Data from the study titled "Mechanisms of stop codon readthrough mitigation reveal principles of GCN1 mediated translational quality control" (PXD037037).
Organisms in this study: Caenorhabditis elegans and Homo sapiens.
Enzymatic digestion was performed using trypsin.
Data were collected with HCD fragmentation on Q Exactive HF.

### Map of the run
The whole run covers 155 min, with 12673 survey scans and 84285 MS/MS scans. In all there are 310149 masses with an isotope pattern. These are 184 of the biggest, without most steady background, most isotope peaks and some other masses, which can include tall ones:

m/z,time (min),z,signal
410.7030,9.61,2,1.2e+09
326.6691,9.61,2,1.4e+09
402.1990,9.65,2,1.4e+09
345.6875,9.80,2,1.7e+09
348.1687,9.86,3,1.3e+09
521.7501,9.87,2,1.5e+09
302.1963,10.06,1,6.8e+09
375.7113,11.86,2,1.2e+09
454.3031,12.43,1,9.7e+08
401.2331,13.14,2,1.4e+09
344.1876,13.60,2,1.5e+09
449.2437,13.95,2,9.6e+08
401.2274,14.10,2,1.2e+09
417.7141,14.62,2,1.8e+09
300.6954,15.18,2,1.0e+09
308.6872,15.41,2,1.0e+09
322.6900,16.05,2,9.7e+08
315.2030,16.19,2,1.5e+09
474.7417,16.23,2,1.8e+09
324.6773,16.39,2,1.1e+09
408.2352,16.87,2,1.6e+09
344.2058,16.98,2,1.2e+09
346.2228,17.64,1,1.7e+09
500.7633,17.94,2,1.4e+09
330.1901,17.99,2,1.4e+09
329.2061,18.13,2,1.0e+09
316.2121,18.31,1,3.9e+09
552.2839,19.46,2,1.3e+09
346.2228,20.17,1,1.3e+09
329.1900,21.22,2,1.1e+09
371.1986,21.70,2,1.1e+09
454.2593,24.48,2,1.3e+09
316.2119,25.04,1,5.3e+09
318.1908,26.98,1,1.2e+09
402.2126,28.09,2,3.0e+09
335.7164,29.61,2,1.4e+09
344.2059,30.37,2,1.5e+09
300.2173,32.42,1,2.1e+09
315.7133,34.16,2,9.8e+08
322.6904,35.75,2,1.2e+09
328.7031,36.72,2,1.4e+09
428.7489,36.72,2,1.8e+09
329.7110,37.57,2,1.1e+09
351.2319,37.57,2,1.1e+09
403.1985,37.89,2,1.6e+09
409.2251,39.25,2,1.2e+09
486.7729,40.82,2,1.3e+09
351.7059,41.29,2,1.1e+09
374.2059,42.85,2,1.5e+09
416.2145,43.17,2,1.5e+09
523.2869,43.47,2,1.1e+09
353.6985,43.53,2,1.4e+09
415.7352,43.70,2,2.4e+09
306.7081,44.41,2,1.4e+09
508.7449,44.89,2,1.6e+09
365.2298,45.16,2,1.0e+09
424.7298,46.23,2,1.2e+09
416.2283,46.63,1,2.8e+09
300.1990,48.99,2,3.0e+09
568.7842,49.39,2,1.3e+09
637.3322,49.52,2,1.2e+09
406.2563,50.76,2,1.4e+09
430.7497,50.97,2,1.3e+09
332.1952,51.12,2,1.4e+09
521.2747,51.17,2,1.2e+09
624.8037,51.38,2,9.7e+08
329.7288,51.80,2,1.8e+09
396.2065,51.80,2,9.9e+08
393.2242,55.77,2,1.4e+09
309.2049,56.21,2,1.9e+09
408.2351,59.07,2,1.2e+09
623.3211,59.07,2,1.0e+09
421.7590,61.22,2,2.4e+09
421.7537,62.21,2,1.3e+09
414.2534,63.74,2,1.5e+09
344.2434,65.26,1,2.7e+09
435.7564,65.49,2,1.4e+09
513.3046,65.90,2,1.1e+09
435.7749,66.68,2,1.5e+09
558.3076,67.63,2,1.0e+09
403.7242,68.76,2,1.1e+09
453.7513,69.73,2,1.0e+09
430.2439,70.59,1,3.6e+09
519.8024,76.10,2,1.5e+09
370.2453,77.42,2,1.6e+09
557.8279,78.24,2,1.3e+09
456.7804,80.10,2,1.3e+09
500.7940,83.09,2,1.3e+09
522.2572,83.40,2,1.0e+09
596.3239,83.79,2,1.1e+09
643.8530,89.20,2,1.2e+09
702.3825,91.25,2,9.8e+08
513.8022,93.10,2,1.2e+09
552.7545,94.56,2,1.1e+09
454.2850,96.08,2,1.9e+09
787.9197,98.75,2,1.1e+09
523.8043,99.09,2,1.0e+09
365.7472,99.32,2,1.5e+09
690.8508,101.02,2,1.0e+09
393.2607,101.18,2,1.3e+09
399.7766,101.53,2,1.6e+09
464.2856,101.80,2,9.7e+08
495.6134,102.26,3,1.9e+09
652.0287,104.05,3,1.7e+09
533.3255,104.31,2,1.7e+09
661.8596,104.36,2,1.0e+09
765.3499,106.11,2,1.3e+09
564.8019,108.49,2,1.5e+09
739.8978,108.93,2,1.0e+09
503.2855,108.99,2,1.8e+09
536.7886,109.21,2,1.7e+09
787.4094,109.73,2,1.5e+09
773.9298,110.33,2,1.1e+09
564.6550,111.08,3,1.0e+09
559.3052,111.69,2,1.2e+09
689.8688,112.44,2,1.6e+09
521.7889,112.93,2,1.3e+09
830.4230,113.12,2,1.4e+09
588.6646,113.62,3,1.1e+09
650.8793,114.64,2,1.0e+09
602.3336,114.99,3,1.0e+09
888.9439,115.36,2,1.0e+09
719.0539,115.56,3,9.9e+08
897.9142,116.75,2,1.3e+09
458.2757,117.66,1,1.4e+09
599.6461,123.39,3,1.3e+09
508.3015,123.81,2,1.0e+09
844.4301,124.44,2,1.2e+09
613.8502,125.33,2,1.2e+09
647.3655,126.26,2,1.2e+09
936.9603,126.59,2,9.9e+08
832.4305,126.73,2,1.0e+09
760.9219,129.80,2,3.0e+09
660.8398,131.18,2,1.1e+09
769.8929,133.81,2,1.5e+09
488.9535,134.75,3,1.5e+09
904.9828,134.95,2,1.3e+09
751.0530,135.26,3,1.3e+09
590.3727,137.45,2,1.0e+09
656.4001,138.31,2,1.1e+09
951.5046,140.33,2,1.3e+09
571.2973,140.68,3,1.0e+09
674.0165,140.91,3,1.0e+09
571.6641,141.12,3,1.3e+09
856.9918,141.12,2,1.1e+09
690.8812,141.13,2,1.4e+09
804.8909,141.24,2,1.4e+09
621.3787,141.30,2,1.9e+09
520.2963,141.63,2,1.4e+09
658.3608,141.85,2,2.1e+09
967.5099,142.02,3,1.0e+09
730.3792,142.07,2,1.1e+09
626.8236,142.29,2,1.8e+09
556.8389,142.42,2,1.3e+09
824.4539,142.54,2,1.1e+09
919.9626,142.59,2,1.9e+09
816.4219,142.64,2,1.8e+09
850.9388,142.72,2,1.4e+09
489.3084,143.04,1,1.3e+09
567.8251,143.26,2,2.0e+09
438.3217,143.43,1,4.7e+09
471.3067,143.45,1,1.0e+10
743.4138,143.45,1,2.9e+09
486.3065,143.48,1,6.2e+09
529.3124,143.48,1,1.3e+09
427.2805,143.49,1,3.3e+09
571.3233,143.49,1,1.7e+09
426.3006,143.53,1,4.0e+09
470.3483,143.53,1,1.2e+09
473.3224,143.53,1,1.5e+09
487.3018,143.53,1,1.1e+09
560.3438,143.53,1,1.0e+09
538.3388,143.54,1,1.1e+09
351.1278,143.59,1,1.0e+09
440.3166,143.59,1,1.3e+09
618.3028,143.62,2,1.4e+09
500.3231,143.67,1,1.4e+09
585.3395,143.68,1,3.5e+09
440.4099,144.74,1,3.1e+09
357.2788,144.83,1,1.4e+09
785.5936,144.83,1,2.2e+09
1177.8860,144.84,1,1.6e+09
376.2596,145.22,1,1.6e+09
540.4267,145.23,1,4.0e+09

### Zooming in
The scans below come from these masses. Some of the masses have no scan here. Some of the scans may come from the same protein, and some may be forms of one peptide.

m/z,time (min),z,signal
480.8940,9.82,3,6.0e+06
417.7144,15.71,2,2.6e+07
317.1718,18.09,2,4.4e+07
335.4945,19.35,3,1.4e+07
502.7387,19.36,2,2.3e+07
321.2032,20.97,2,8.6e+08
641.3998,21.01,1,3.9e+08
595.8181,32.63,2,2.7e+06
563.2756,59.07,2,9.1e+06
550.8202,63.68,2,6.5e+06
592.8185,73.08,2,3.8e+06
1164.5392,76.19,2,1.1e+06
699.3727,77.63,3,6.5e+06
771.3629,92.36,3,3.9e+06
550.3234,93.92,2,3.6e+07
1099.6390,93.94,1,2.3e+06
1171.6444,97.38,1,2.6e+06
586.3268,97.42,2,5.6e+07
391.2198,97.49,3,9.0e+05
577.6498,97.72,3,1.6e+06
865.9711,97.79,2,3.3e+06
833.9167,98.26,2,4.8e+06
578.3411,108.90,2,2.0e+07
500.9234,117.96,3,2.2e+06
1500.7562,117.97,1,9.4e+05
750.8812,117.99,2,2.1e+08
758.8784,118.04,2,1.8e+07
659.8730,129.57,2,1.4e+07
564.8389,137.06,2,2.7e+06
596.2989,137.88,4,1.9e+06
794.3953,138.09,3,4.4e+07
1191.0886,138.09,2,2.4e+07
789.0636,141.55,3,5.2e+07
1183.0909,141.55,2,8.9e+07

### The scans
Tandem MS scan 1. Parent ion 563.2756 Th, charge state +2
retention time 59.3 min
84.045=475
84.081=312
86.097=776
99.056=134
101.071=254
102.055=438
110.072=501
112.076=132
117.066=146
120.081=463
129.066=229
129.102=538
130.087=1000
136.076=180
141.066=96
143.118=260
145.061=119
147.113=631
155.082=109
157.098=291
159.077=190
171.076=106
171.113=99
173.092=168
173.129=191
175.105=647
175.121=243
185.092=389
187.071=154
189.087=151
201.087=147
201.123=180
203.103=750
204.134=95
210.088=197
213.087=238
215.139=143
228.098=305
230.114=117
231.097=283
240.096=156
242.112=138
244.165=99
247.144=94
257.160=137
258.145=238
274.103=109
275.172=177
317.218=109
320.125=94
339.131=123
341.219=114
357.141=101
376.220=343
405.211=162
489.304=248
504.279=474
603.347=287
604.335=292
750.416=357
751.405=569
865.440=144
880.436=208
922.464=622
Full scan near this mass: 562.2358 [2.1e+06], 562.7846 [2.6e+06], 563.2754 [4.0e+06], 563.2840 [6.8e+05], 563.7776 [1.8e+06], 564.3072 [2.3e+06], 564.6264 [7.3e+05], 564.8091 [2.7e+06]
Explained peaks: 130.087 y1-NH3; 86.097 immonium L/I; 147.113 y1; 751.405 y6; 129.102 y1-H2O; 84.045 immonium E-H2O; 120.081 immonium F; 102.055 immonium E; 376.220 y3; 84.081 immonium K-NH3; 228.098 b3-H2O; 604.335 y5; 101.071 immonium Q; 489.304 y4; 258.145 y2-NH3; 880.436 y7; 275.172 y2; 117.066 a2; 257.160 y2-H2O; 145.061 b2; 357.141 b4-H2O
Candidate: GSTEFDLTQK
Assignment confidence: 99%
Protein: Large ribosomal subunit protein uL3 (rpl-3, P50880)

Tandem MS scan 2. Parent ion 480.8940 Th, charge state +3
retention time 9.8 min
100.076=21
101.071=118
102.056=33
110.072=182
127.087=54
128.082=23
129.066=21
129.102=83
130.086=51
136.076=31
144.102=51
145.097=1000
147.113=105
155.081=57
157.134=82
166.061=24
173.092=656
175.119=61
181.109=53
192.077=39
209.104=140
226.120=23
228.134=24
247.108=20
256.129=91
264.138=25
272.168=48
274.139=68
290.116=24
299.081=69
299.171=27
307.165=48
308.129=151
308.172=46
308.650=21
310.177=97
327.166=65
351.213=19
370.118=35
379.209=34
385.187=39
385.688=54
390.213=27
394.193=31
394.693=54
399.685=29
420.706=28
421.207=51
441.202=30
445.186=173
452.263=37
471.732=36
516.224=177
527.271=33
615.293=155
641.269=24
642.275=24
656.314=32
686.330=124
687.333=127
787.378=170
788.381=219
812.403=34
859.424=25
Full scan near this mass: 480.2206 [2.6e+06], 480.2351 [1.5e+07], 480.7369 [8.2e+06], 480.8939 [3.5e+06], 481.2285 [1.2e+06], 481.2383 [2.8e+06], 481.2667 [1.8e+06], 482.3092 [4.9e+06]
Explained peaks: 110.072 immonium H; 209.104 b2; 101.071 immonium Q; 175.119 y1; 181.109 a2; 812.403 y7; 527.271 y4; 102.056 immonium E; 656.314 y5; 390.213 y3; 264.138 y4(2+)
Candidate: AHSSM[+15.9949]VGVEHSQR
Assignment confidence: 90%
Protein: Probable phosphoglycerate kinase (pgk-1, P91427)

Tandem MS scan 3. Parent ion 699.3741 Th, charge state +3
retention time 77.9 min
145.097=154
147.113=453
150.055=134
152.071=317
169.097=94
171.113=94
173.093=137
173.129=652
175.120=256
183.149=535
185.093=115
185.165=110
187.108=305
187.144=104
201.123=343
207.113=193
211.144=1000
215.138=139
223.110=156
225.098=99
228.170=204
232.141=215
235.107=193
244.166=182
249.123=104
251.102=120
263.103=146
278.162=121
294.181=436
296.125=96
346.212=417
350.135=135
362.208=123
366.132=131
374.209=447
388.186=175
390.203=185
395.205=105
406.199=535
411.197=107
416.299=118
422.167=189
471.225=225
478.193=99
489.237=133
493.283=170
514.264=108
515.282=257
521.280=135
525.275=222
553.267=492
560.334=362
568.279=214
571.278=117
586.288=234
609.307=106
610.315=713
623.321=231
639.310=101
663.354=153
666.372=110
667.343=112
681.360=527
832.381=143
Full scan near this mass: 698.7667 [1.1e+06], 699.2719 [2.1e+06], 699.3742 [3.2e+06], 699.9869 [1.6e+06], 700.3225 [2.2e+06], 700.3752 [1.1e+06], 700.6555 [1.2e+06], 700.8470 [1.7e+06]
Explained peaks: -
Candidate: unassigned

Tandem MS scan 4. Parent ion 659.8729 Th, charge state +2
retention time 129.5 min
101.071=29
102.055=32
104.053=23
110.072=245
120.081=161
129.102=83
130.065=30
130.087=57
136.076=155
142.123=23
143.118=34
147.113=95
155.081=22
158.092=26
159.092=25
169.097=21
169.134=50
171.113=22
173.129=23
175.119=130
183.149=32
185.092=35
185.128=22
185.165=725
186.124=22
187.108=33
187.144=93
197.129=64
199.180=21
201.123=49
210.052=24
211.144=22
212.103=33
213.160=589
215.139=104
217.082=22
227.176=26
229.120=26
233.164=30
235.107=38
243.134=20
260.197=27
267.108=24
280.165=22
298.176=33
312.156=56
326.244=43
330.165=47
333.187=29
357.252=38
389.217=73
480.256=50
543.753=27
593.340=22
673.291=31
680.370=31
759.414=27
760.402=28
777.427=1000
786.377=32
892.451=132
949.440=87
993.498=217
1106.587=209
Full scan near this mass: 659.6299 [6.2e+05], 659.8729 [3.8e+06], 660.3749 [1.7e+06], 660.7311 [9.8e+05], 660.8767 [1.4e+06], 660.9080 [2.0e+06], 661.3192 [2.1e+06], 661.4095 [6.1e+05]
Explained peaks: 777.427 y7; 185.165 a2; 213.160 b2; 993.498 y9; 1106.587 y10; 120.081 immonium F; 892.451 y8; 175.119 y1; 215.139 int. IT; 187.144 int. IT-CO; 389.217 y7(2+); 197.129 int. IT-H2O; 312.156 int. ITD-H2O; 480.256 y4; 201.123 int. SL; 330.165 int. ITD; 326.244 b3; 235.107 int. FS; 185.092 int. PS; 298.176 int. PSL; 680.370 y6; 333.187 y3; 760.402 y7-NH3; 759.414 y7-H2O; 158.092 y1-NH3; 173.129 int. SL-CO; 280.165 int. PSL-H2O; 593.340 y5; 217.082 int. TD
Candidate: LVITDPSLFSAR
Assignment confidence: 99%
Protein: Poly [ADP-ribose] polymerase tankyrase (tank-1, Q9TXQ1)

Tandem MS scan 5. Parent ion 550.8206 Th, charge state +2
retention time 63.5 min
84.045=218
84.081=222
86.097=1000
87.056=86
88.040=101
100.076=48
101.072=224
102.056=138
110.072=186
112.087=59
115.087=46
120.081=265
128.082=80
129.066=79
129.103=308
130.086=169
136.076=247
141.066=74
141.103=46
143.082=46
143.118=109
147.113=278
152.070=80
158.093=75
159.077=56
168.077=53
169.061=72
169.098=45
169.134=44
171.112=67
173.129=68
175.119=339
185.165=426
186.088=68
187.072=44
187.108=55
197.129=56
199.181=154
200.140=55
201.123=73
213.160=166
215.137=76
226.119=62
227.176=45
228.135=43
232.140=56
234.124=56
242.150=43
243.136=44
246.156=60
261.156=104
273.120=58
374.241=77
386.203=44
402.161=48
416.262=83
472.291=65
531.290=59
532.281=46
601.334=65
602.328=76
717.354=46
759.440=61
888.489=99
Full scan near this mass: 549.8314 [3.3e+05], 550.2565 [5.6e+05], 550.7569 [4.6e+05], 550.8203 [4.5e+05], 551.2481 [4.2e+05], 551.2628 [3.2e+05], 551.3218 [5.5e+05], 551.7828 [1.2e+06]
Explained peaks: 86.097 immonium L/I; 185.165 a2; 129.103 y1-H2O; 147.113 y1; 84.081 immonium K-NH3; 84.045 immonium E-H2O; 130.086 y1-NH3; 213.160 b2; 102.056 immonium E; 261.156 y2; 888.489 y8; 87.056 immonium N; 374.241 y3; 759.440 y7; 273.120 int. SNA; 402.161 int. ESNA; 386.203 int. SNAL
Candidate: VLESNALINK
Assignment confidence: 99%
Protein: CYtochrome P450 family (cyp-37a1, Q9XVA6)

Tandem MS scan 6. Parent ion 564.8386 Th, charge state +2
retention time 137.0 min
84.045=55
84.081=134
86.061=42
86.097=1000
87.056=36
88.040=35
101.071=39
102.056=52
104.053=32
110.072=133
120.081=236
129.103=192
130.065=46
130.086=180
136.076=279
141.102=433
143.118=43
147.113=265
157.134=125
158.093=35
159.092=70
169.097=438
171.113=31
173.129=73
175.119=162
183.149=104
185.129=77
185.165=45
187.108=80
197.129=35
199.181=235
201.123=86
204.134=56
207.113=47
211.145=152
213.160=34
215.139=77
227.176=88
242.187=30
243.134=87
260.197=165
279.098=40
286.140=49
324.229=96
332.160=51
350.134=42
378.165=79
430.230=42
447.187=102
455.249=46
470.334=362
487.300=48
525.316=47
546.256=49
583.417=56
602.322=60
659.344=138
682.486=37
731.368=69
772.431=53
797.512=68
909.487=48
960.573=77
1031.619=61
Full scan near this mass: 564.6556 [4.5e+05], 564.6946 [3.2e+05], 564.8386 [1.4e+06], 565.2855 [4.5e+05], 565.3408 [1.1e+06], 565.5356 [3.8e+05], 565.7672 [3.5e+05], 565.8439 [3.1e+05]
Explained peaks: 86.097 immonium L/I; 169.097 b2; 141.102 a2; 470.334 y4; 136.076 immonium Y; 147.113 y1; 199.181 int. IL-CO; 129.103 y1-H2O; 130.086 y1-NH3; 260.197 y2; 211.145 int. LP; 659.344 b6; 84.081 immonium K-NH3; 183.149 int. LP-CO; 447.187 b4; 324.229 int. LPI; 227.176 int. IL; 378.165 int. YDV; 960.573 y8; 797.512 y7; 1031.619 y9; 583.417 y5; 332.160 b3; 546.256 b5; 185.165 int. VL-CO; 350.134 int. AYD; 279.098 int. YD; 682.486 y6; 88.040 immonium D; 213.160 int. VL; 242.187 y2-H2O
Candidate: PAYDVLPILK
Assignment confidence: 99%
Protein: Poly [ADP-ribose] polymerase tankyrase (tank-1, Q9TXQ1)

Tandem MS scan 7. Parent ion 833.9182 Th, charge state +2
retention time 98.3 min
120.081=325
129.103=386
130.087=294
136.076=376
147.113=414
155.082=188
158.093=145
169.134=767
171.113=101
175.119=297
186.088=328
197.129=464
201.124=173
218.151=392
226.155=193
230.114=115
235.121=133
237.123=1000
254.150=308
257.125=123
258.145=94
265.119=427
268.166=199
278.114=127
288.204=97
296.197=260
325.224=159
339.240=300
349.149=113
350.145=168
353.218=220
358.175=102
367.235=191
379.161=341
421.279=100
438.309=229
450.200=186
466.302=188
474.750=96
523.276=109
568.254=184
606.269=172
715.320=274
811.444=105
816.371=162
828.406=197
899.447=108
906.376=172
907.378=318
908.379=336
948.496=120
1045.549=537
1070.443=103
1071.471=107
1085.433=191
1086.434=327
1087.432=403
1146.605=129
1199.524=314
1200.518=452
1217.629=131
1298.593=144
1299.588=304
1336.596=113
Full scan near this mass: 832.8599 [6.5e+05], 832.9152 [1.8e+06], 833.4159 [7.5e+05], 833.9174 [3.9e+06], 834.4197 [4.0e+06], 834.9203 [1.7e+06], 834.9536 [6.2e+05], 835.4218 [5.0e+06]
Explained peaks: 237.123 a2; 1045.549 y9; 265.119 b2; 147.113 y1; 218.151 y2; 129.103 y1-H2O; 136.076 immonium Y; 379.161 b3; 120.081 immonium F; 130.087 y1-NH3; 715.320 int. PHDFAF; 450.200 b4; 568.254 int. PHDFA; 201.124 y2-NH3; 350.145 int. PHD; 1217.629 y11; 1146.605 y10; 257.125 int. NAA; 948.496 y8; 349.149 int. YNA; 1336.596 b12; 523.276 y9(2+); 811.444 y7; 358.175 int. NAAT; 474.750 y8(2+)
Candidate: TYNAATPHDFAFIAK
Assignment confidence: 99%
Protein: Protein abhd-3.2 (abhd-3.2, Q18610)

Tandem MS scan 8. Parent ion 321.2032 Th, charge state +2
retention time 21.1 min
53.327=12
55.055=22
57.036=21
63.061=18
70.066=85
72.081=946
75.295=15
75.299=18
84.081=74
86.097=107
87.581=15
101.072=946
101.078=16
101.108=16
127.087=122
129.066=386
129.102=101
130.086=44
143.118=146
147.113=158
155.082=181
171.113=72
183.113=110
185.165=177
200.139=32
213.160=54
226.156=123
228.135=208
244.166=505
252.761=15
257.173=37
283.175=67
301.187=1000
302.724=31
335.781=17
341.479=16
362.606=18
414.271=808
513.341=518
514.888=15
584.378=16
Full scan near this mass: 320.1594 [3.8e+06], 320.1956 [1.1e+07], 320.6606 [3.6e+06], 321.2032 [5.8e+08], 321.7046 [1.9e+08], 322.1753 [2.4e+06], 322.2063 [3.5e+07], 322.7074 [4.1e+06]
Explained peaks: 301.187 y3; 101.072 a2; 72.081 immonium V; 414.271 y4; 513.341 y5; 244.166 y2; 129.066 b2; 228.135 b3; 155.082 int. GP; 185.165 int. VL-CO; 147.113 y1; 143.118 int. AV-CO; 226.156 y2-H2O; 127.087 int. GP-CO; 86.097 immonium L/I; 129.102 y1-H2O; 70.066 immonium P; 84.081 immonium K-NH3; 171.113 int. AV; 283.175 y3-H2O; 213.160 int. VL; 130.086 y1-NH3; 257.173 y5(2+); 200.139 a3; 584.378 y6; 101.108 immonium K
Candidate: GAVLGPK
Assignment confidence: 95%
Protein: Large ribosomal subunit protein uL3 (rpl-3, P50880)

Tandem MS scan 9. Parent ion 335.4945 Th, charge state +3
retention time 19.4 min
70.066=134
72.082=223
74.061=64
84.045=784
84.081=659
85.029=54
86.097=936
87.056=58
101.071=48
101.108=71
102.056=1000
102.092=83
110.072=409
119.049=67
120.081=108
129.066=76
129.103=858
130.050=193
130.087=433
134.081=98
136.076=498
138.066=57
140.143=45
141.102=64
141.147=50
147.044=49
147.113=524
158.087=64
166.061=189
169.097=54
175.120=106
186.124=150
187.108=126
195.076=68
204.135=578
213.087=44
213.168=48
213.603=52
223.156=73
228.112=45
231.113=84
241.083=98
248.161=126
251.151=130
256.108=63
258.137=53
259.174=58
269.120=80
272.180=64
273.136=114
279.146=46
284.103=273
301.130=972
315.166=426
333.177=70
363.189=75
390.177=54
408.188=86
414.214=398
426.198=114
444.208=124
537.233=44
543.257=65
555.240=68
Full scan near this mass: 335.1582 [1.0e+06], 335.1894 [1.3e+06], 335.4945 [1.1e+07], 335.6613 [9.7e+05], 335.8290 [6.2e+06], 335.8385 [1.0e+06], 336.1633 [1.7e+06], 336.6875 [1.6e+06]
Explained peaks: 102.056 immonium E; 301.130 b2; 86.097 immonium L/I; 129.103 y1-H2O; 84.045 immonium E-H2O; 84.081 immonium K-NH3; 204.135 y2; 147.113 y1; 136.076 immonium Y; 130.087 y1-NH3; 315.166 y3-H2O; 110.072 immonium H; 414.214 b3; 186.124 y2-H2O; 251.151 int. HL; 187.108 y2-NH3; 444.208 y4-H2O; 273.136 a2; 223.156 int. HL-CO; 101.108 immonium K; 333.177 y3; 543.257 b4; 74.061 y1(2+); 158.087 y3-H2O(2+)
Candidate: YHLEEEGK
Assignment confidence: 99%
Protein: Probable phosphoglycerate kinase (pgk-1, P91427)

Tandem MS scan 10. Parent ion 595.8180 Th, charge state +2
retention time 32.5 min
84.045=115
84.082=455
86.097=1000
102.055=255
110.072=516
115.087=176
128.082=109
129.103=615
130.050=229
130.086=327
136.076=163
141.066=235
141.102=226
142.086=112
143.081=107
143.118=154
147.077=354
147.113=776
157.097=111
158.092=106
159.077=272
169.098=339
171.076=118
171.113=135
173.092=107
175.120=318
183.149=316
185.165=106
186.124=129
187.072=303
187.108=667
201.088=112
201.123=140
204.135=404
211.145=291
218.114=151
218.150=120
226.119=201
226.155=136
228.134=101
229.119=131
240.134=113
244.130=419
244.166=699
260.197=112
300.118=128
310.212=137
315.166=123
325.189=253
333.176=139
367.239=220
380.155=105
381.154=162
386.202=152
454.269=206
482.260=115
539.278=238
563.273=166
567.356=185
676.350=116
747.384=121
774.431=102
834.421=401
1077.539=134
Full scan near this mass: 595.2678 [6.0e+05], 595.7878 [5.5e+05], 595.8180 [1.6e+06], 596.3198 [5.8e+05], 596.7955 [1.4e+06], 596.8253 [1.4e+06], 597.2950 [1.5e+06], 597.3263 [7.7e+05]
Explained peaks: 86.097 immonium L/I; 147.113 y1; 187.108 y2-NH3; 129.103 y1-H2O; 84.082 immonium K-NH3; 204.135 y2; 834.421 y8; 130.086 y1-NH3; 102.055 immonium E; 539.278 y10(2+); 563.273 y5; 143.118 a2; 333.176 y3; 171.113 b2; 1077.539 y10; 186.124 y2-H2O; 315.166 y3-H2O; 747.384 y7; 676.350 y6; 84.045 immonium E-H2O
Candidate: IGK[+58.0055]SALTEEGK
Assignment confidence: 75%
Protein: Large ribosomal subunit protein uL3 (rpl-3, P50880), if the peptide is right

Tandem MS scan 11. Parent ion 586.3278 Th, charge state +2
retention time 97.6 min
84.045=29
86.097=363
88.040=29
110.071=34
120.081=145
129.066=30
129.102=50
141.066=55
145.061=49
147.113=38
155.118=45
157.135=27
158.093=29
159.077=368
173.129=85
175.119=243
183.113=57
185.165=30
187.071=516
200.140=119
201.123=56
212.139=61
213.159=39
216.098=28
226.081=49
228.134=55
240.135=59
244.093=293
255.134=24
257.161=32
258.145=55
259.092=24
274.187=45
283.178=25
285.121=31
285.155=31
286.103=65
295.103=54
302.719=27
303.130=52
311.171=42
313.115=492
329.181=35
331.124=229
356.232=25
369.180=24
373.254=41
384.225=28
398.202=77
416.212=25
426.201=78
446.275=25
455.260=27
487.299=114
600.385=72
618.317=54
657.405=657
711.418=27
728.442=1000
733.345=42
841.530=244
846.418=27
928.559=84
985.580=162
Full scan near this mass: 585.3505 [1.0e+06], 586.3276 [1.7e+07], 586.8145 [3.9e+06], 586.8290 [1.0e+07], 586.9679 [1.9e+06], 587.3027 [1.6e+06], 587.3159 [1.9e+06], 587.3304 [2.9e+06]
Explained peaks: 728.442 y7; 657.405 y6; 187.071 b2; 313.115 b4-H2O; 159.077 a2; 86.097 immonium L/I; 244.093 b3; 841.530 y8; 175.119 y1; 331.124 b4; 985.580 y10; 200.140 int. LN-CO; 487.299 y4; 173.129 int. SI-CO; 928.559 y9; 426.201 b5-H2O; 600.385 y5; 240.135 int. GSI-H2O; 183.113 int. SI-H2O; 201.123 int. SI; 228.134 int. LN; 258.145 int. GSI; 303.130 a4; 145.061 int. GS; 226.081 b3-H2O; 274.187 y2; 373.254 y3; 329.181 int. AGSI; 257.161 y2-NH3; 285.155 int. GLN; 129.066 int. AG; 158.093 y1-NH3; 88.040 a1; 216.098 a3; 384.225 int. GLNV; 711.418 y7-NH3; 356.232 y3-NH3
Candidate: DAGSIAGLNVVR
Assignment confidence: 99%
Protein: Endoplasmic reticulum chaperone BiP homolog (hsp-4, P20163)

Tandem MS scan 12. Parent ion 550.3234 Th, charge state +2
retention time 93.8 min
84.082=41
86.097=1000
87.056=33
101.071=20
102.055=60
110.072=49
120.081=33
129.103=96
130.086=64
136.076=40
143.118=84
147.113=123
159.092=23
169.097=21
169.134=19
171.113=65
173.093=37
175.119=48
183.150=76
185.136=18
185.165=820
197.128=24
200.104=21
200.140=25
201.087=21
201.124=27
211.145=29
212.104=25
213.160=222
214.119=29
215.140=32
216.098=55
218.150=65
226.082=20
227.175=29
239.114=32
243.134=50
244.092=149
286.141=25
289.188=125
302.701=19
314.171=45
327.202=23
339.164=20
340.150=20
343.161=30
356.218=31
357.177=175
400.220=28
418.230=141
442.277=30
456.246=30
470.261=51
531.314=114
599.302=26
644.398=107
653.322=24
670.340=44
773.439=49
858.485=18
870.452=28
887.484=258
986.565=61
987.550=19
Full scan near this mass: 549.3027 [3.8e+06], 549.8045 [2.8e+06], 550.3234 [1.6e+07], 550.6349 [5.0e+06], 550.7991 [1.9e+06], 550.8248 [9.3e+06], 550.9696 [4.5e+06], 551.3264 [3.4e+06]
Explained peaks: 86.097 immonium L/I; 185.165 a2; 887.484 y8; 213.160 b2; 357.177 int. NEL; 244.092 int. NE; 418.230 y4; 289.188 y3; 147.113 y1; 531.314 y5; 644.398 y6; 129.103 y1-H2O; 218.150 y2; 130.086 y1-NH3; 102.055 immonium E; 216.098 int. NE-CO; 470.261 int. NELL; 243.134 int. EL; 773.439 y7; 314.171 int. LEA; 84.082 immonium K-NH3; 173.093 int. EA-CO; 87.056 immonium N; 215.140 int. EL-CO; 356.218 int. ELL; 456.246 b4; 343.161 int. VNE; 227.175 int. LL; 214.119 int. VN; 870.452 y8-NH3; 400.220 y4-H2O; 201.124 y2-NH3; 200.140 y2-H2O; 327.202 b3; 201.087 int. EA; 226.082 int. NE-H2O; 339.164 int. NEL-H2O
Candidate: IVNELLEAAK
Assignment confidence: 99%
Protein: Probable phosphoglycerate kinase (pgk-1, P91427)

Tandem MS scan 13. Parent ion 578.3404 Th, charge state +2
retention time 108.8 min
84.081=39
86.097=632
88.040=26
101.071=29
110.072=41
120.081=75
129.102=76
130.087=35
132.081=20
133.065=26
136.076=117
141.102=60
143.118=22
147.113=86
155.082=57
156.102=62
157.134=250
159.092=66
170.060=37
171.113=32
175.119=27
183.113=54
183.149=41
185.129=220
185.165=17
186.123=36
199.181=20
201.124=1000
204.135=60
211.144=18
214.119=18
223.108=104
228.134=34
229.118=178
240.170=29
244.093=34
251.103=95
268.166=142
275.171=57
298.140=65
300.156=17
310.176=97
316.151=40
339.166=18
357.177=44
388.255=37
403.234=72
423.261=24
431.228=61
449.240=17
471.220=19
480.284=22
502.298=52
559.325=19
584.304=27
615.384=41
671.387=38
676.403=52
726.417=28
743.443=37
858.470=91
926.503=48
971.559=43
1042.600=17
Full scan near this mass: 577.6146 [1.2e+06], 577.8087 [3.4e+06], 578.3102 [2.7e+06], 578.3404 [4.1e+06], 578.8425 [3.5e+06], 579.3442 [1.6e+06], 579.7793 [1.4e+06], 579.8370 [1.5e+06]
Explained peaks: 86.097 immonium L/I; 157.134 a2; 185.129 b2; 858.470 y8; 147.113 y1; 129.102 y1-H2O; 204.135 y2; 275.171 y3; 502.298 y5; 357.177 int. IDQ; 971.559 y9; 615.384 y6; 84.081 immonium K-NH3; 743.443 y7; 388.255 y4; 186.123 y2-H2O; 130.087 y1-NH3; 101.071 immonium Q; 726.417 y7-NH3; 88.040 immonium D; 471.220 int. DQLN; 1042.600 y10; 300.156 int. AID
Candidate: LAIDQLNLAGK
Assignment confidence: 99%
Protein: Probable phosphoglycerate kinase (pgk-1, P91427)

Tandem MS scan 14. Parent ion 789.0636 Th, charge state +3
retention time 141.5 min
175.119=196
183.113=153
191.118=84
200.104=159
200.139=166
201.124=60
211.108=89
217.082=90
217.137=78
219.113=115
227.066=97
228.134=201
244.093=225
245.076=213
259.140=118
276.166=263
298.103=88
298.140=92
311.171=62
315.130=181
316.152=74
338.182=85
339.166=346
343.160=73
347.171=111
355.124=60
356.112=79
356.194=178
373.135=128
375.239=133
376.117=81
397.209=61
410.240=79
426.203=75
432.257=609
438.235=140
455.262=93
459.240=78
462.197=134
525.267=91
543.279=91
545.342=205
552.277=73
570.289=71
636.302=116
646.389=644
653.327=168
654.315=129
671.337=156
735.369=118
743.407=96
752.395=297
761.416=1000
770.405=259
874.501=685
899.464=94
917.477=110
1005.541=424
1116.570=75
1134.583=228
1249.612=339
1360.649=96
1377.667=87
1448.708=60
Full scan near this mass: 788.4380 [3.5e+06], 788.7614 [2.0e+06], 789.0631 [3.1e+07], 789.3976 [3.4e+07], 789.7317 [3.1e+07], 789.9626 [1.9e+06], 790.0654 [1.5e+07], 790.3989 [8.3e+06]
Explained peaks: 761.416 y7; 874.501 y8; 646.389 y6; 432.257 y4; 1005.541 y9; 339.166 b3-NH3; 1249.612 y11; 752.395 b7-H2O; 276.166 y2; 770.405 b7; 1134.583 y10; 244.093 int. QD; 245.076 int. DE; 545.342 y5; 228.134 b2; 175.119 y1; 315.130 int. AQD; 356.194 b3; 653.327 b6-H2O; 200.139 a2; 200.104 int. AQ; 671.337 b6; 183.113 int. TV-H2O; 438.235 b4-NH3; 462.197 int. FAQD; 375.239 y3; 654.315 b6-NH3; 373.135 int. QDE; 259.140 y2-NH3; 219.113 int. FA; 347.171 int. FAQ; 917.477 b8; 227.066 int. DE-H2O; 1360.649 b12; 743.407 y7-H2O; 899.464 b8-H2O; 455.262 b4; 298.140 int. VDT-H2O; 217.082 int. DT; 211.108 b2-NH3; 1377.667 y12; 338.182 b3-H2O; 191.118 int. FA-CO; 376.117 int. DEM; 1116.570 b10; 316.152 int. VDT; 552.277 b5-H2O; 343.160 int. QVD; 570.289 b5; 201.124 int. TV; 1448.708 y13; 355.124 int. QDE-H2O
Candidate: QVQVDTVFAQDEMIDTIGVTR
Assignment confidence: 99%
Protein: Large ribosomal subunit protein uL3 (rpl-3, P50880)

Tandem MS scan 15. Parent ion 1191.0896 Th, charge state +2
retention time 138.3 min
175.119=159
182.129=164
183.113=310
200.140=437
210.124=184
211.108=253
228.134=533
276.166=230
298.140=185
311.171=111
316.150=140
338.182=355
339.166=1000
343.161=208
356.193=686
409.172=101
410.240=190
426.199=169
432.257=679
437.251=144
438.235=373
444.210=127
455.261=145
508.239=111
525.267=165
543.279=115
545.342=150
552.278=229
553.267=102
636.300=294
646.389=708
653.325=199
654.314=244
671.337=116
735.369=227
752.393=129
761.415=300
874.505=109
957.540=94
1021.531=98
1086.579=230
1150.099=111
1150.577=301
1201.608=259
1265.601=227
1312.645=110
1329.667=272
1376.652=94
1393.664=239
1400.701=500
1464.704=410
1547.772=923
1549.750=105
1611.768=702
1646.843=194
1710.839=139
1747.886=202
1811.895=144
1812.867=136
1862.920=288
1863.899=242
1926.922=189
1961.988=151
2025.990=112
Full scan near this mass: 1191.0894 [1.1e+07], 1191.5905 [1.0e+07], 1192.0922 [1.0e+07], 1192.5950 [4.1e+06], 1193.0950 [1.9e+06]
Against scan 14, the neutral mass is about 16.00 Da heavier. Shared peaks include scan 14's b6, y1, y2, y4, y5, y6, y7 and y8. Moved by the same mass: that scan's y9 to 1021.531, y10 to 1150.577, y11 to 1265.601, y12 to 1393.664, y13 to 1464.704.
Explained peaks: 339.166 b3-NH3; 1547.772 y14-CH4SO; 646.389 y6; 1611.768 y14; 356.193 b3; 432.257 y4; 228.134 b2; 1400.701 y13-CH4SO; 200.140 a2; 1464.704 y13; 438.235 b4-NH3; 338.182 b3-H2O; 1150.577 y10; 761.415 y7; 1862.920 y17-CH4SO; 1329.667 y12-CH4SO; 1201.608 y11-CH4SO; 211.108 b2-NH3; 654.314 b6-NH3; 1393.664 y12; 276.166 y2; 1086.579 y10-CH4SO; 552.278 b5-H2O; 1265.601 y11; 343.161 int. QVD; 1747.886 y16-CH4SO; 653.325 b6-H2O; 1646.843 y15-CH4SO; 1926.922 y17; 298.140 int. VDT-H2O; 210.124 b2-H2O; 175.119 y1; 1961.988 y18-CH4SO; 545.342 y5; 455.261 b4; 437.251 b4-H2O; 1811.895 y16; 316.150 int. VDT; 1710.839 y15; 752.393 b7-H2O; 444.210 int. QVDT; 671.337 b6; 2025.990 y18; 874.505 y8; 553.267 b5-NH3; 1021.531 y9; 957.540 y9-CH4SO
Candidate: QVQVDTVFAQDEM[+15.9949]IDTIGVTR
Assignment confidence: 99%
Protein: Large ribosomal subunit protein uL3 (rpl-3, P50880)

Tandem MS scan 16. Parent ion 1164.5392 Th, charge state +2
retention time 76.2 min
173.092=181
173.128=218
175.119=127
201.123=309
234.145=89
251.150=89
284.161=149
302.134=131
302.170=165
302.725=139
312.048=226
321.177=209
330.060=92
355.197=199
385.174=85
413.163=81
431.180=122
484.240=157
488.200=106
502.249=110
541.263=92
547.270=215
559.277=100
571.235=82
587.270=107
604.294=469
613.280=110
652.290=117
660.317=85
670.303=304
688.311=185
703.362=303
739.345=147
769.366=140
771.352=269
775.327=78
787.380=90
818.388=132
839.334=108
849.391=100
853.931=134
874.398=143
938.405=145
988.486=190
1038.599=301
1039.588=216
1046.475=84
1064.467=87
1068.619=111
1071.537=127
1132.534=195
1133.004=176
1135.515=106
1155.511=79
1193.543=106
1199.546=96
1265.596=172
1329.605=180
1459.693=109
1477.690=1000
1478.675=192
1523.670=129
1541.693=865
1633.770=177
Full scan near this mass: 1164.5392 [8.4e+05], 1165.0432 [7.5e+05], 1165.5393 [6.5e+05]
Explained peaks: 1477.690 y15-CH4SO; 1541.693 y15; 604.294 y6; 201.123 b2; 670.303 b7-H2O; 703.362 y7; 771.352 y15(2+); 173.128 a2; 547.270 y5; 321.177 y3; 355.197 b4-H2O; 1132.534 parent-CH4SO(2+); 988.486 y10; 688.311 b7; 173.092 int. TA; 1329.605 y13; 1633.770 y17-CH4SO; 302.170 b3; 484.240 b5-H2O; 284.161 b3-H2O; 739.345 y15-CH4SO(2+); 769.366 b8-H2O; 818.388 y8; 302.134 int. TAE; 1523.670 y15-H2O; 1071.537 y11-CH4SO; 431.180 int. TAEE; 502.249 b5; 613.280 b6-H2O; 587.270 y6-NH3; 1193.543 b12; 849.391 y17(2+); 787.380 b8; 234.145 y2; 1064.467 y21(2+); 660.317 a7
Candidate: TVTAEEGVPDGHM[+15.9949]GLDVGPESSK
Assignment confidence: 99%
Protein: Probable phosphoglycerate kinase (pgk-1, P91427)

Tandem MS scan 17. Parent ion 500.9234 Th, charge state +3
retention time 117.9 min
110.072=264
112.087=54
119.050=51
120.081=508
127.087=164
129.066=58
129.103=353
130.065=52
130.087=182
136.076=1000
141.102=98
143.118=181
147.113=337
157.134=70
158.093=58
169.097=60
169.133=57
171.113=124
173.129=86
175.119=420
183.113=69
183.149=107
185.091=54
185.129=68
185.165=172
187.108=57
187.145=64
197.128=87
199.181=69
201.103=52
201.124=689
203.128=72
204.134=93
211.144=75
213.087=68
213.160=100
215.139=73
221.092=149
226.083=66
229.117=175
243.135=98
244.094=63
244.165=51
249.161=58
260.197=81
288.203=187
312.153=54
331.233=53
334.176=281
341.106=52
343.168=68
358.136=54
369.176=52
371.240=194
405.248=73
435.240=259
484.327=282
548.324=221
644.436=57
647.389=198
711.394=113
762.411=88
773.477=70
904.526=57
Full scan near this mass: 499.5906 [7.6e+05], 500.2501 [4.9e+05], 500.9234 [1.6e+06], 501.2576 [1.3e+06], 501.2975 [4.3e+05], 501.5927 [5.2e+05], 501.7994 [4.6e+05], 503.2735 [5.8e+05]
Explained peaks: 136.076 immonium Y; 175.119 y1; 484.327 y4-CH4SO; 334.176 b3; 435.240 y3; 548.324 y4; 647.389 y5-CH4SO; 371.240 y3-CH4SO; 288.203 y2; 221.092 b2; 711.394 y5; 762.411 y6-CH4SO; 158.093 y1-NH3; 112.087 immonium R-NH3; 358.136 int. NQD
Candidate: YGIVNQDYIM[+15.9949]LR
Assignment confidence: 99%
Protein: Large ribosomal subunit protein uL3 (rpl-3, P50880)

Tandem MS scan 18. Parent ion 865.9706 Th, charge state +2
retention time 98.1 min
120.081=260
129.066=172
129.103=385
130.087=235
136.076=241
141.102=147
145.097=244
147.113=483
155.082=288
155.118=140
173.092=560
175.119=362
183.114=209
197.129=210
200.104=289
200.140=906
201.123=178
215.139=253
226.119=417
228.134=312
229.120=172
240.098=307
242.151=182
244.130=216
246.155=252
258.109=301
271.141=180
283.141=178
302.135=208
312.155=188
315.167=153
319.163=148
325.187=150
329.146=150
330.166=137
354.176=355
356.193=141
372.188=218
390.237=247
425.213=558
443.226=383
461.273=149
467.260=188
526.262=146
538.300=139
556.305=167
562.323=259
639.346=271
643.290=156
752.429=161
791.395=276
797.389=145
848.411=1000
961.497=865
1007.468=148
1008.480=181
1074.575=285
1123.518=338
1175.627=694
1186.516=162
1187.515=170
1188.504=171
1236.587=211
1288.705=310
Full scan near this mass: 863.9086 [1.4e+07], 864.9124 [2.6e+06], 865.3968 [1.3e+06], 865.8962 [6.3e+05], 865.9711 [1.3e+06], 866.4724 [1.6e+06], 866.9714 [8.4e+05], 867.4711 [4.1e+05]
Explained peaks: 848.411 y10; 200.140 y2-H2O; 961.497 y11; 1175.627 y13; 173.092 b2; 425.213 b6-H2O; 147.113 y1; 226.119 b3-H2O; 129.103 y1-H2O; 443.226 b6; 354.176 b5-H2O; 228.134 int. IGG; 1288.705 y14; 200.104 int. AAG; 155.082 b2-H2O; 1074.575 y12; 791.395 y9; 639.346 b8-H2O; 562.323 y6; 215.139 int. IT; 390.237 y4; 145.097 a2; 130.087 y1-NH3; 372.188 b5; 244.130 b3; 197.129 int. IT-H2O; 242.151 int. GAI; 271.141 int. AAGA; 201.123 y2-NH3; 129.066 int. AG; 556.305 b7; 752.429 b9-H2O; 315.167 b4; 461.273 y5; 538.300 b7-H2O
Candidate: ATAAGAITIIGGGDTATAAK
Assignment confidence: 99%
Protein: Probable phosphoglycerate kinase (pgk-1, P91427)

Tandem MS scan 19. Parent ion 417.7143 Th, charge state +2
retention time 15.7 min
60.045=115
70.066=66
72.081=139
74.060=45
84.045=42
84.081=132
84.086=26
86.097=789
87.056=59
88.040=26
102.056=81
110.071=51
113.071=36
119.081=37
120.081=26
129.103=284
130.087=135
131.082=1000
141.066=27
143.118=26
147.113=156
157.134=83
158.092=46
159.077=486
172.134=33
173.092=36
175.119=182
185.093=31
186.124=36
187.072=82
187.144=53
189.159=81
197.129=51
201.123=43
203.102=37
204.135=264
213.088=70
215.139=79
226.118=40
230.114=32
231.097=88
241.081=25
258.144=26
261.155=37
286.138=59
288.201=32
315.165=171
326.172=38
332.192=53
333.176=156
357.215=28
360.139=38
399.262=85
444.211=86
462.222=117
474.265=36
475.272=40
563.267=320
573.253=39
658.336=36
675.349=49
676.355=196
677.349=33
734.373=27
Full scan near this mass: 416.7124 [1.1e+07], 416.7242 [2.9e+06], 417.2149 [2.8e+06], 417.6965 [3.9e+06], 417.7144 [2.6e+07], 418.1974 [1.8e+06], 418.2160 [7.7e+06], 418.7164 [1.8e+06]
Explained peaks: 131.082 a2; 86.097 immonium L/I; 159.077 b2; 563.267 y5; 129.103 y1-H2O; 204.135 y2; 676.355 y6; 315.165 y3-H2O; 147.113 y1; 333.176 y3; 130.087 y1-NH3; 84.081 immonium K-NH3; 462.222 y4; 60.045 a1; 231.097 int. TE; 444.211 y4-H2O; 187.072 int. EG; 102.056 immonium E; 215.139 int. LT; 213.088 int. TE-H2O; 187.144 int. LT-CO; 197.129 int. LT-H2O; 74.060 immonium T; 84.045 immonium E-H2O; 360.139 int. TEE; 203.102 int. TE-CO; 658.336 y6-H2O; 186.124 y2-H2O; 141.066 b2-H2O
Candidate: SALTEEGK
Assignment confidence: 99%
Protein: Large ribosomal subunit protein uL3 (rpl-3, P50880)

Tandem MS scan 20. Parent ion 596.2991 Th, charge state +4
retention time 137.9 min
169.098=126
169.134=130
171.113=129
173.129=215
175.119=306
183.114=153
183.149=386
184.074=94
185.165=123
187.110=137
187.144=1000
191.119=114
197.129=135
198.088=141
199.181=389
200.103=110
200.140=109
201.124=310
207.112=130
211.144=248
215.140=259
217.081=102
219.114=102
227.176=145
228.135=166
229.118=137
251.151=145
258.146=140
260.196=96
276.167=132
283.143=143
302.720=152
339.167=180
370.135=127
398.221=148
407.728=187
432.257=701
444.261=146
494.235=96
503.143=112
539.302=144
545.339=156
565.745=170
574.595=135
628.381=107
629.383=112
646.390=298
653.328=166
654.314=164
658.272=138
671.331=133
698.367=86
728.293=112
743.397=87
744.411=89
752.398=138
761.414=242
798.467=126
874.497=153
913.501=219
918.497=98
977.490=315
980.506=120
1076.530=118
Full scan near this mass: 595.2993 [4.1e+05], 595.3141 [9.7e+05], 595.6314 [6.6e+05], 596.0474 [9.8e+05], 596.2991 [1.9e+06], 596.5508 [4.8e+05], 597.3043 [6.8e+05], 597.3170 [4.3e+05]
Explained peaks: 432.257 y4; 175.119 y1; 646.390 y6; 761.414 y7; 339.167 b3-NH3; 228.135 b2; 653.328 b6-H2O; 654.314 b6-NH3; 545.339 y5; 874.497 y8; 258.146 int. GVT; 752.398 b7-H2O; 671.331 b6; 276.167 y2; 629.383 y6-H2O 13C; 200.140 a2; 628.381 y6-H2O; 743.397 y7-H2O
Candidate: QVQVDTVFAQDEM[+15.9949]IDTIGVTR isolated at M+1
Assignment confidence: 90%
Protein: Large ribosomal subunit protein uL3 (rpl-3, P50880)

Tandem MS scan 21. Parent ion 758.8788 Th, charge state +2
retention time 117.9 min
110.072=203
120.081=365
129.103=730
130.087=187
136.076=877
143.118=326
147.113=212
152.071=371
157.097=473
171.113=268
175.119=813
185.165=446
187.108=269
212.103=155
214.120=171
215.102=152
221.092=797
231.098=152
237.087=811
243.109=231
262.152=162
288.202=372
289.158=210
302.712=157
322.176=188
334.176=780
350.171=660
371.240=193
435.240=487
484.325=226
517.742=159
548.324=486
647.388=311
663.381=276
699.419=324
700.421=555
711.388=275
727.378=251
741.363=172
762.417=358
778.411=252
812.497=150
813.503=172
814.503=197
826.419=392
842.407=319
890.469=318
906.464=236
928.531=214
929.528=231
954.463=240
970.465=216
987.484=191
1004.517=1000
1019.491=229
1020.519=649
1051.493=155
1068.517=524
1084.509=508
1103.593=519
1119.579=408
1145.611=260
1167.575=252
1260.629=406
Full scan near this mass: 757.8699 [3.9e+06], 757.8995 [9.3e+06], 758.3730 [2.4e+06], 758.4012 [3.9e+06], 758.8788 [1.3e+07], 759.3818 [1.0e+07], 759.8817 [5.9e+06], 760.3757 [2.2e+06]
Relative to scan 17, this peptide measures about 15.99 Da heavier. Recurring here: that scan's b2, b3, y1 and y2. Shifted by that mass: that scan's y5 to 727.378.
Explained peaks: 136.076 immonium Y; 175.119 y1; 221.092 b2; 334.176 b3; 1084.509 y8; 288.202 y2; 842.407 y6; 727.378 y5; 970.465 y7
Candidate: YGIVNQDYIM[+31.9898]LR
Assignment confidence: 85%
Protein: Large ribosomal subunit protein uL3 (rpl-3, P50880)

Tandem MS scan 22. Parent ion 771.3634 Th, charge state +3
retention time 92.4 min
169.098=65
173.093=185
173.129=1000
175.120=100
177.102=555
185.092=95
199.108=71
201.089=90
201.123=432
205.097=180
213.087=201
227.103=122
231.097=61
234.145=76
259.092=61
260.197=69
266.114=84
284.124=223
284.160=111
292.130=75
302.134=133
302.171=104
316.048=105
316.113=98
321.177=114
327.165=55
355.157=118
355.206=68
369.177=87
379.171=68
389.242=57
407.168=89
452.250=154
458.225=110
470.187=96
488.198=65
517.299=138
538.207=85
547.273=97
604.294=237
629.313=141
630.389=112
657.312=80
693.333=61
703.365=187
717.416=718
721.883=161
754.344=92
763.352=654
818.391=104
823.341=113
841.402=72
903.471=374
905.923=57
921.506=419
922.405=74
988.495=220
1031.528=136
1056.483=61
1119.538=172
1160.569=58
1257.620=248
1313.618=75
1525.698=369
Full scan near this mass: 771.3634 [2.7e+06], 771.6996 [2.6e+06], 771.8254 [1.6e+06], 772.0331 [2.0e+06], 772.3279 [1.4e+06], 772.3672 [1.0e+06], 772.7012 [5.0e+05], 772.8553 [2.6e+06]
Relative to scan 16, this peptide measures about 16.00 Da lighter. Shared peaks include scan 16's b3, y2, y3, y5, y6, y7, y8 and y10. Shifted by that mass, divided by the ion's charge: scan 16's y13 to 1313.618, y15 to 1525.698, y15(2+) to 763.352, y17(2+) to 841.402.
Explained peaks: 173.129 a2; 763.352 y15(2+); 201.123 b2; 1525.698 y15; 604.294 y6; 284.124 int. GPE; 988.495 y10; 213.087 int. PD; 703.365 y7; 173.093 int. TA; 1119.538 y11; 302.134 int. TAE; 227.103 int. PE; 321.177 y3; 284.160 b3-H2O; 302.171 b3; 818.391 y8; 316.113 int. EEG; 547.273 y5; 185.092 int. PD-CO; 754.344 y15-H2O(2+); 201.089 int. AE; 407.168 int. PDGH; 369.177 int. GVPD; 538.207 int. PDGHM; 266.114 int. GPE-H2O; 657.312 y13(2+); 234.145 y2; 1313.618 y13; 841.402 y17(2+); 199.108 int. PE-CO; 259.092 int. EE; 231.097 int. EE-CO; 1056.483 b11; 905.923 y18(2+)
Candidate: TVTAEEGVPDGHMGLDVGPESSK
Assignment confidence: 99%
Protein: Probable phosphoglycerate kinase (pgk-1, P91427)

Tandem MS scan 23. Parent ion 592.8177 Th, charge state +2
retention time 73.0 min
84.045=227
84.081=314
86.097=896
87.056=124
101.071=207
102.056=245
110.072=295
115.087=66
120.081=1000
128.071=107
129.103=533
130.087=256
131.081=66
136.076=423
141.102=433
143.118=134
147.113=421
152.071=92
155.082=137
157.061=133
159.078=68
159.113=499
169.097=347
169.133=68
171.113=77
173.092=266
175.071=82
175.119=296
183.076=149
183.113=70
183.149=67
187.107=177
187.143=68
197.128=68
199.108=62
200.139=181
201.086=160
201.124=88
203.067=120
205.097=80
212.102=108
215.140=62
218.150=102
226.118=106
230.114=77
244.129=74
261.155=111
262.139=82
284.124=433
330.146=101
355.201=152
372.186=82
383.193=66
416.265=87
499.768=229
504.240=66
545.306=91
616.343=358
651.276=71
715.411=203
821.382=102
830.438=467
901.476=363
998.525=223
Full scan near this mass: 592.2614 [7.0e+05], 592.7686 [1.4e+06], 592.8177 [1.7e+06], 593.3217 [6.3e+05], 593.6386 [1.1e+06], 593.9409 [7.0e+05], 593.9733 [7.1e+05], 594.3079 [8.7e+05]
Explained peaks: 86.097 immonium L/I; 159.113 a2; 830.438 y7; 284.124 int. PAD; 901.476 y8; 616.343 y5; 169.097 b2-H2O; 175.119 y1; 102.056 immonium E; 499.768 y9(2+); 84.045 immonium E-H2O; 998.525 y9; 101.071 immonium Q; 715.411 y6; 187.107 b2; 355.201 b4; 545.306 y4; 416.265 y3; 383.193 int. VPAD
Candidate: SVPADVAELQR
Assignment confidence: 99%
Protein: ShKT domain-containing protein (CELE_ZC434.9, G3MU29)

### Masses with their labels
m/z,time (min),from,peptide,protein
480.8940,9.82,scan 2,AHSSM[+15.9949]VGVEHSQR,pgk-1
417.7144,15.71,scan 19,SALTEEGK,rpl-3
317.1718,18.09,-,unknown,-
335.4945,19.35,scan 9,YHLEEEGK,pgk-1
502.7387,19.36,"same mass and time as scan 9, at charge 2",YHLEEEGK,pgk-1
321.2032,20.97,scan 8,GAVLGPK,rpl-3
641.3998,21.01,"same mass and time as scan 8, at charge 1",GAVLGPK,rpl-3
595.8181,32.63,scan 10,IGK[+58.0055]SALTEEGK (uncertain),"rpl-3, if the peptide is right"
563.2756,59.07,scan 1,GSTEFDLTQK,rpl-3
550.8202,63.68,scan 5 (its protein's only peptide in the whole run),VLESNALINK,cyp-37a1 (rests on one peptide)
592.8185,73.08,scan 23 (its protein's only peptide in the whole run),SVPADVAELQR,ShKT domain-containing protein (G3MU29) (rests on one peptide)
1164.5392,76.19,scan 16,TVTAEEGVPDGHM[+15.9949]GLDVGPESSK,pgk-1
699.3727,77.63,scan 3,unknown,-
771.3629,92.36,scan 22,TVTAEEGVPDGHMGLDVGPESSK,pgk-1
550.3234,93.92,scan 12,IVNELLEAAK,pgk-1
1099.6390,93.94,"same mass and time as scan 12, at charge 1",IVNELLEAAK,pgk-1
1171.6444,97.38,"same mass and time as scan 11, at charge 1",DAGSIAGLNVVR,hsp-4
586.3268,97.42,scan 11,DAGSIAGLNVVR,hsp-4
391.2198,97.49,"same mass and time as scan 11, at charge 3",DAGSIAGLNVVR,hsp-4
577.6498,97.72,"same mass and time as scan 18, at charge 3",ATAAGAITIIGGGDTATAAK,pgk-1
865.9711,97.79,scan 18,ATAAGAITIIGGGDTATAAK,pgk-1
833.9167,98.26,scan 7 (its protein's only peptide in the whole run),TYNAATPHDFAFIAK,abhd-3.2 (rests on one peptide)
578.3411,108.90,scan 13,LAIDQLNLAGK,pgk-1
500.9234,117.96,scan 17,YGIVNQDYIM[+15.9949]LR,rpl-3
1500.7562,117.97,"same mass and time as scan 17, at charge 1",YGIVNQDYIM[+15.9949]LR,rpl-3
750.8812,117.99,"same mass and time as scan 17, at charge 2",YGIVNQDYIM[+15.9949]LR,rpl-3
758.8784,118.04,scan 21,YGIVNQDYIM[+31.9898]LR,rpl-3
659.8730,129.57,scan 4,LVITDPSLFSAR,tank-1
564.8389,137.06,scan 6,PAYDVLPILK,tank-1
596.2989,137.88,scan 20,QVQVDTVFAQDEM[+15.9949]IDTIGVTR isolated at M+1,rpl-3
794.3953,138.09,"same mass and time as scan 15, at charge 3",QVQVDTVFAQDEM[+15.9949]IDTIGVTR,rpl-3
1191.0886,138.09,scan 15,QVQVDTVFAQDEM[+15.9949]IDTIGVTR,rpl-3
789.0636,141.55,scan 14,QVQVDTVFAQDEMIDTIGVTR,rpl-3
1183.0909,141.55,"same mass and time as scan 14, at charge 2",QVQVDTVFAQDEMIDTIGVTR,rpl-3

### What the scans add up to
- Scans 1, 8, 14, 15, 17, 19, 20 and 21: 5 peptides of Large ribosomal subunit protein uL3 (rpl-3, P50880). These scans cover residues 204-224, 290-297, 300-309 and 320-338 of its 401 residues. Scan 10 may belong here too.
- Scans 2, 9, 12, 13, 16, 18 and 22: 6 peptides of Probable phosphoglycerate kinase (pgk-1, P91427). These scans cover residues 7-17, 123-130, 171-183, 264-273, 299-321 and 361-380 of its 417 residues.
- Scans 4 and 6: 2 peptides of Poly [ADP-ribose] polymerase tankyrase (tank-1, Q9TXQ1). These scans cover residues 795-804 and 1648-1659 of its 2276 residues.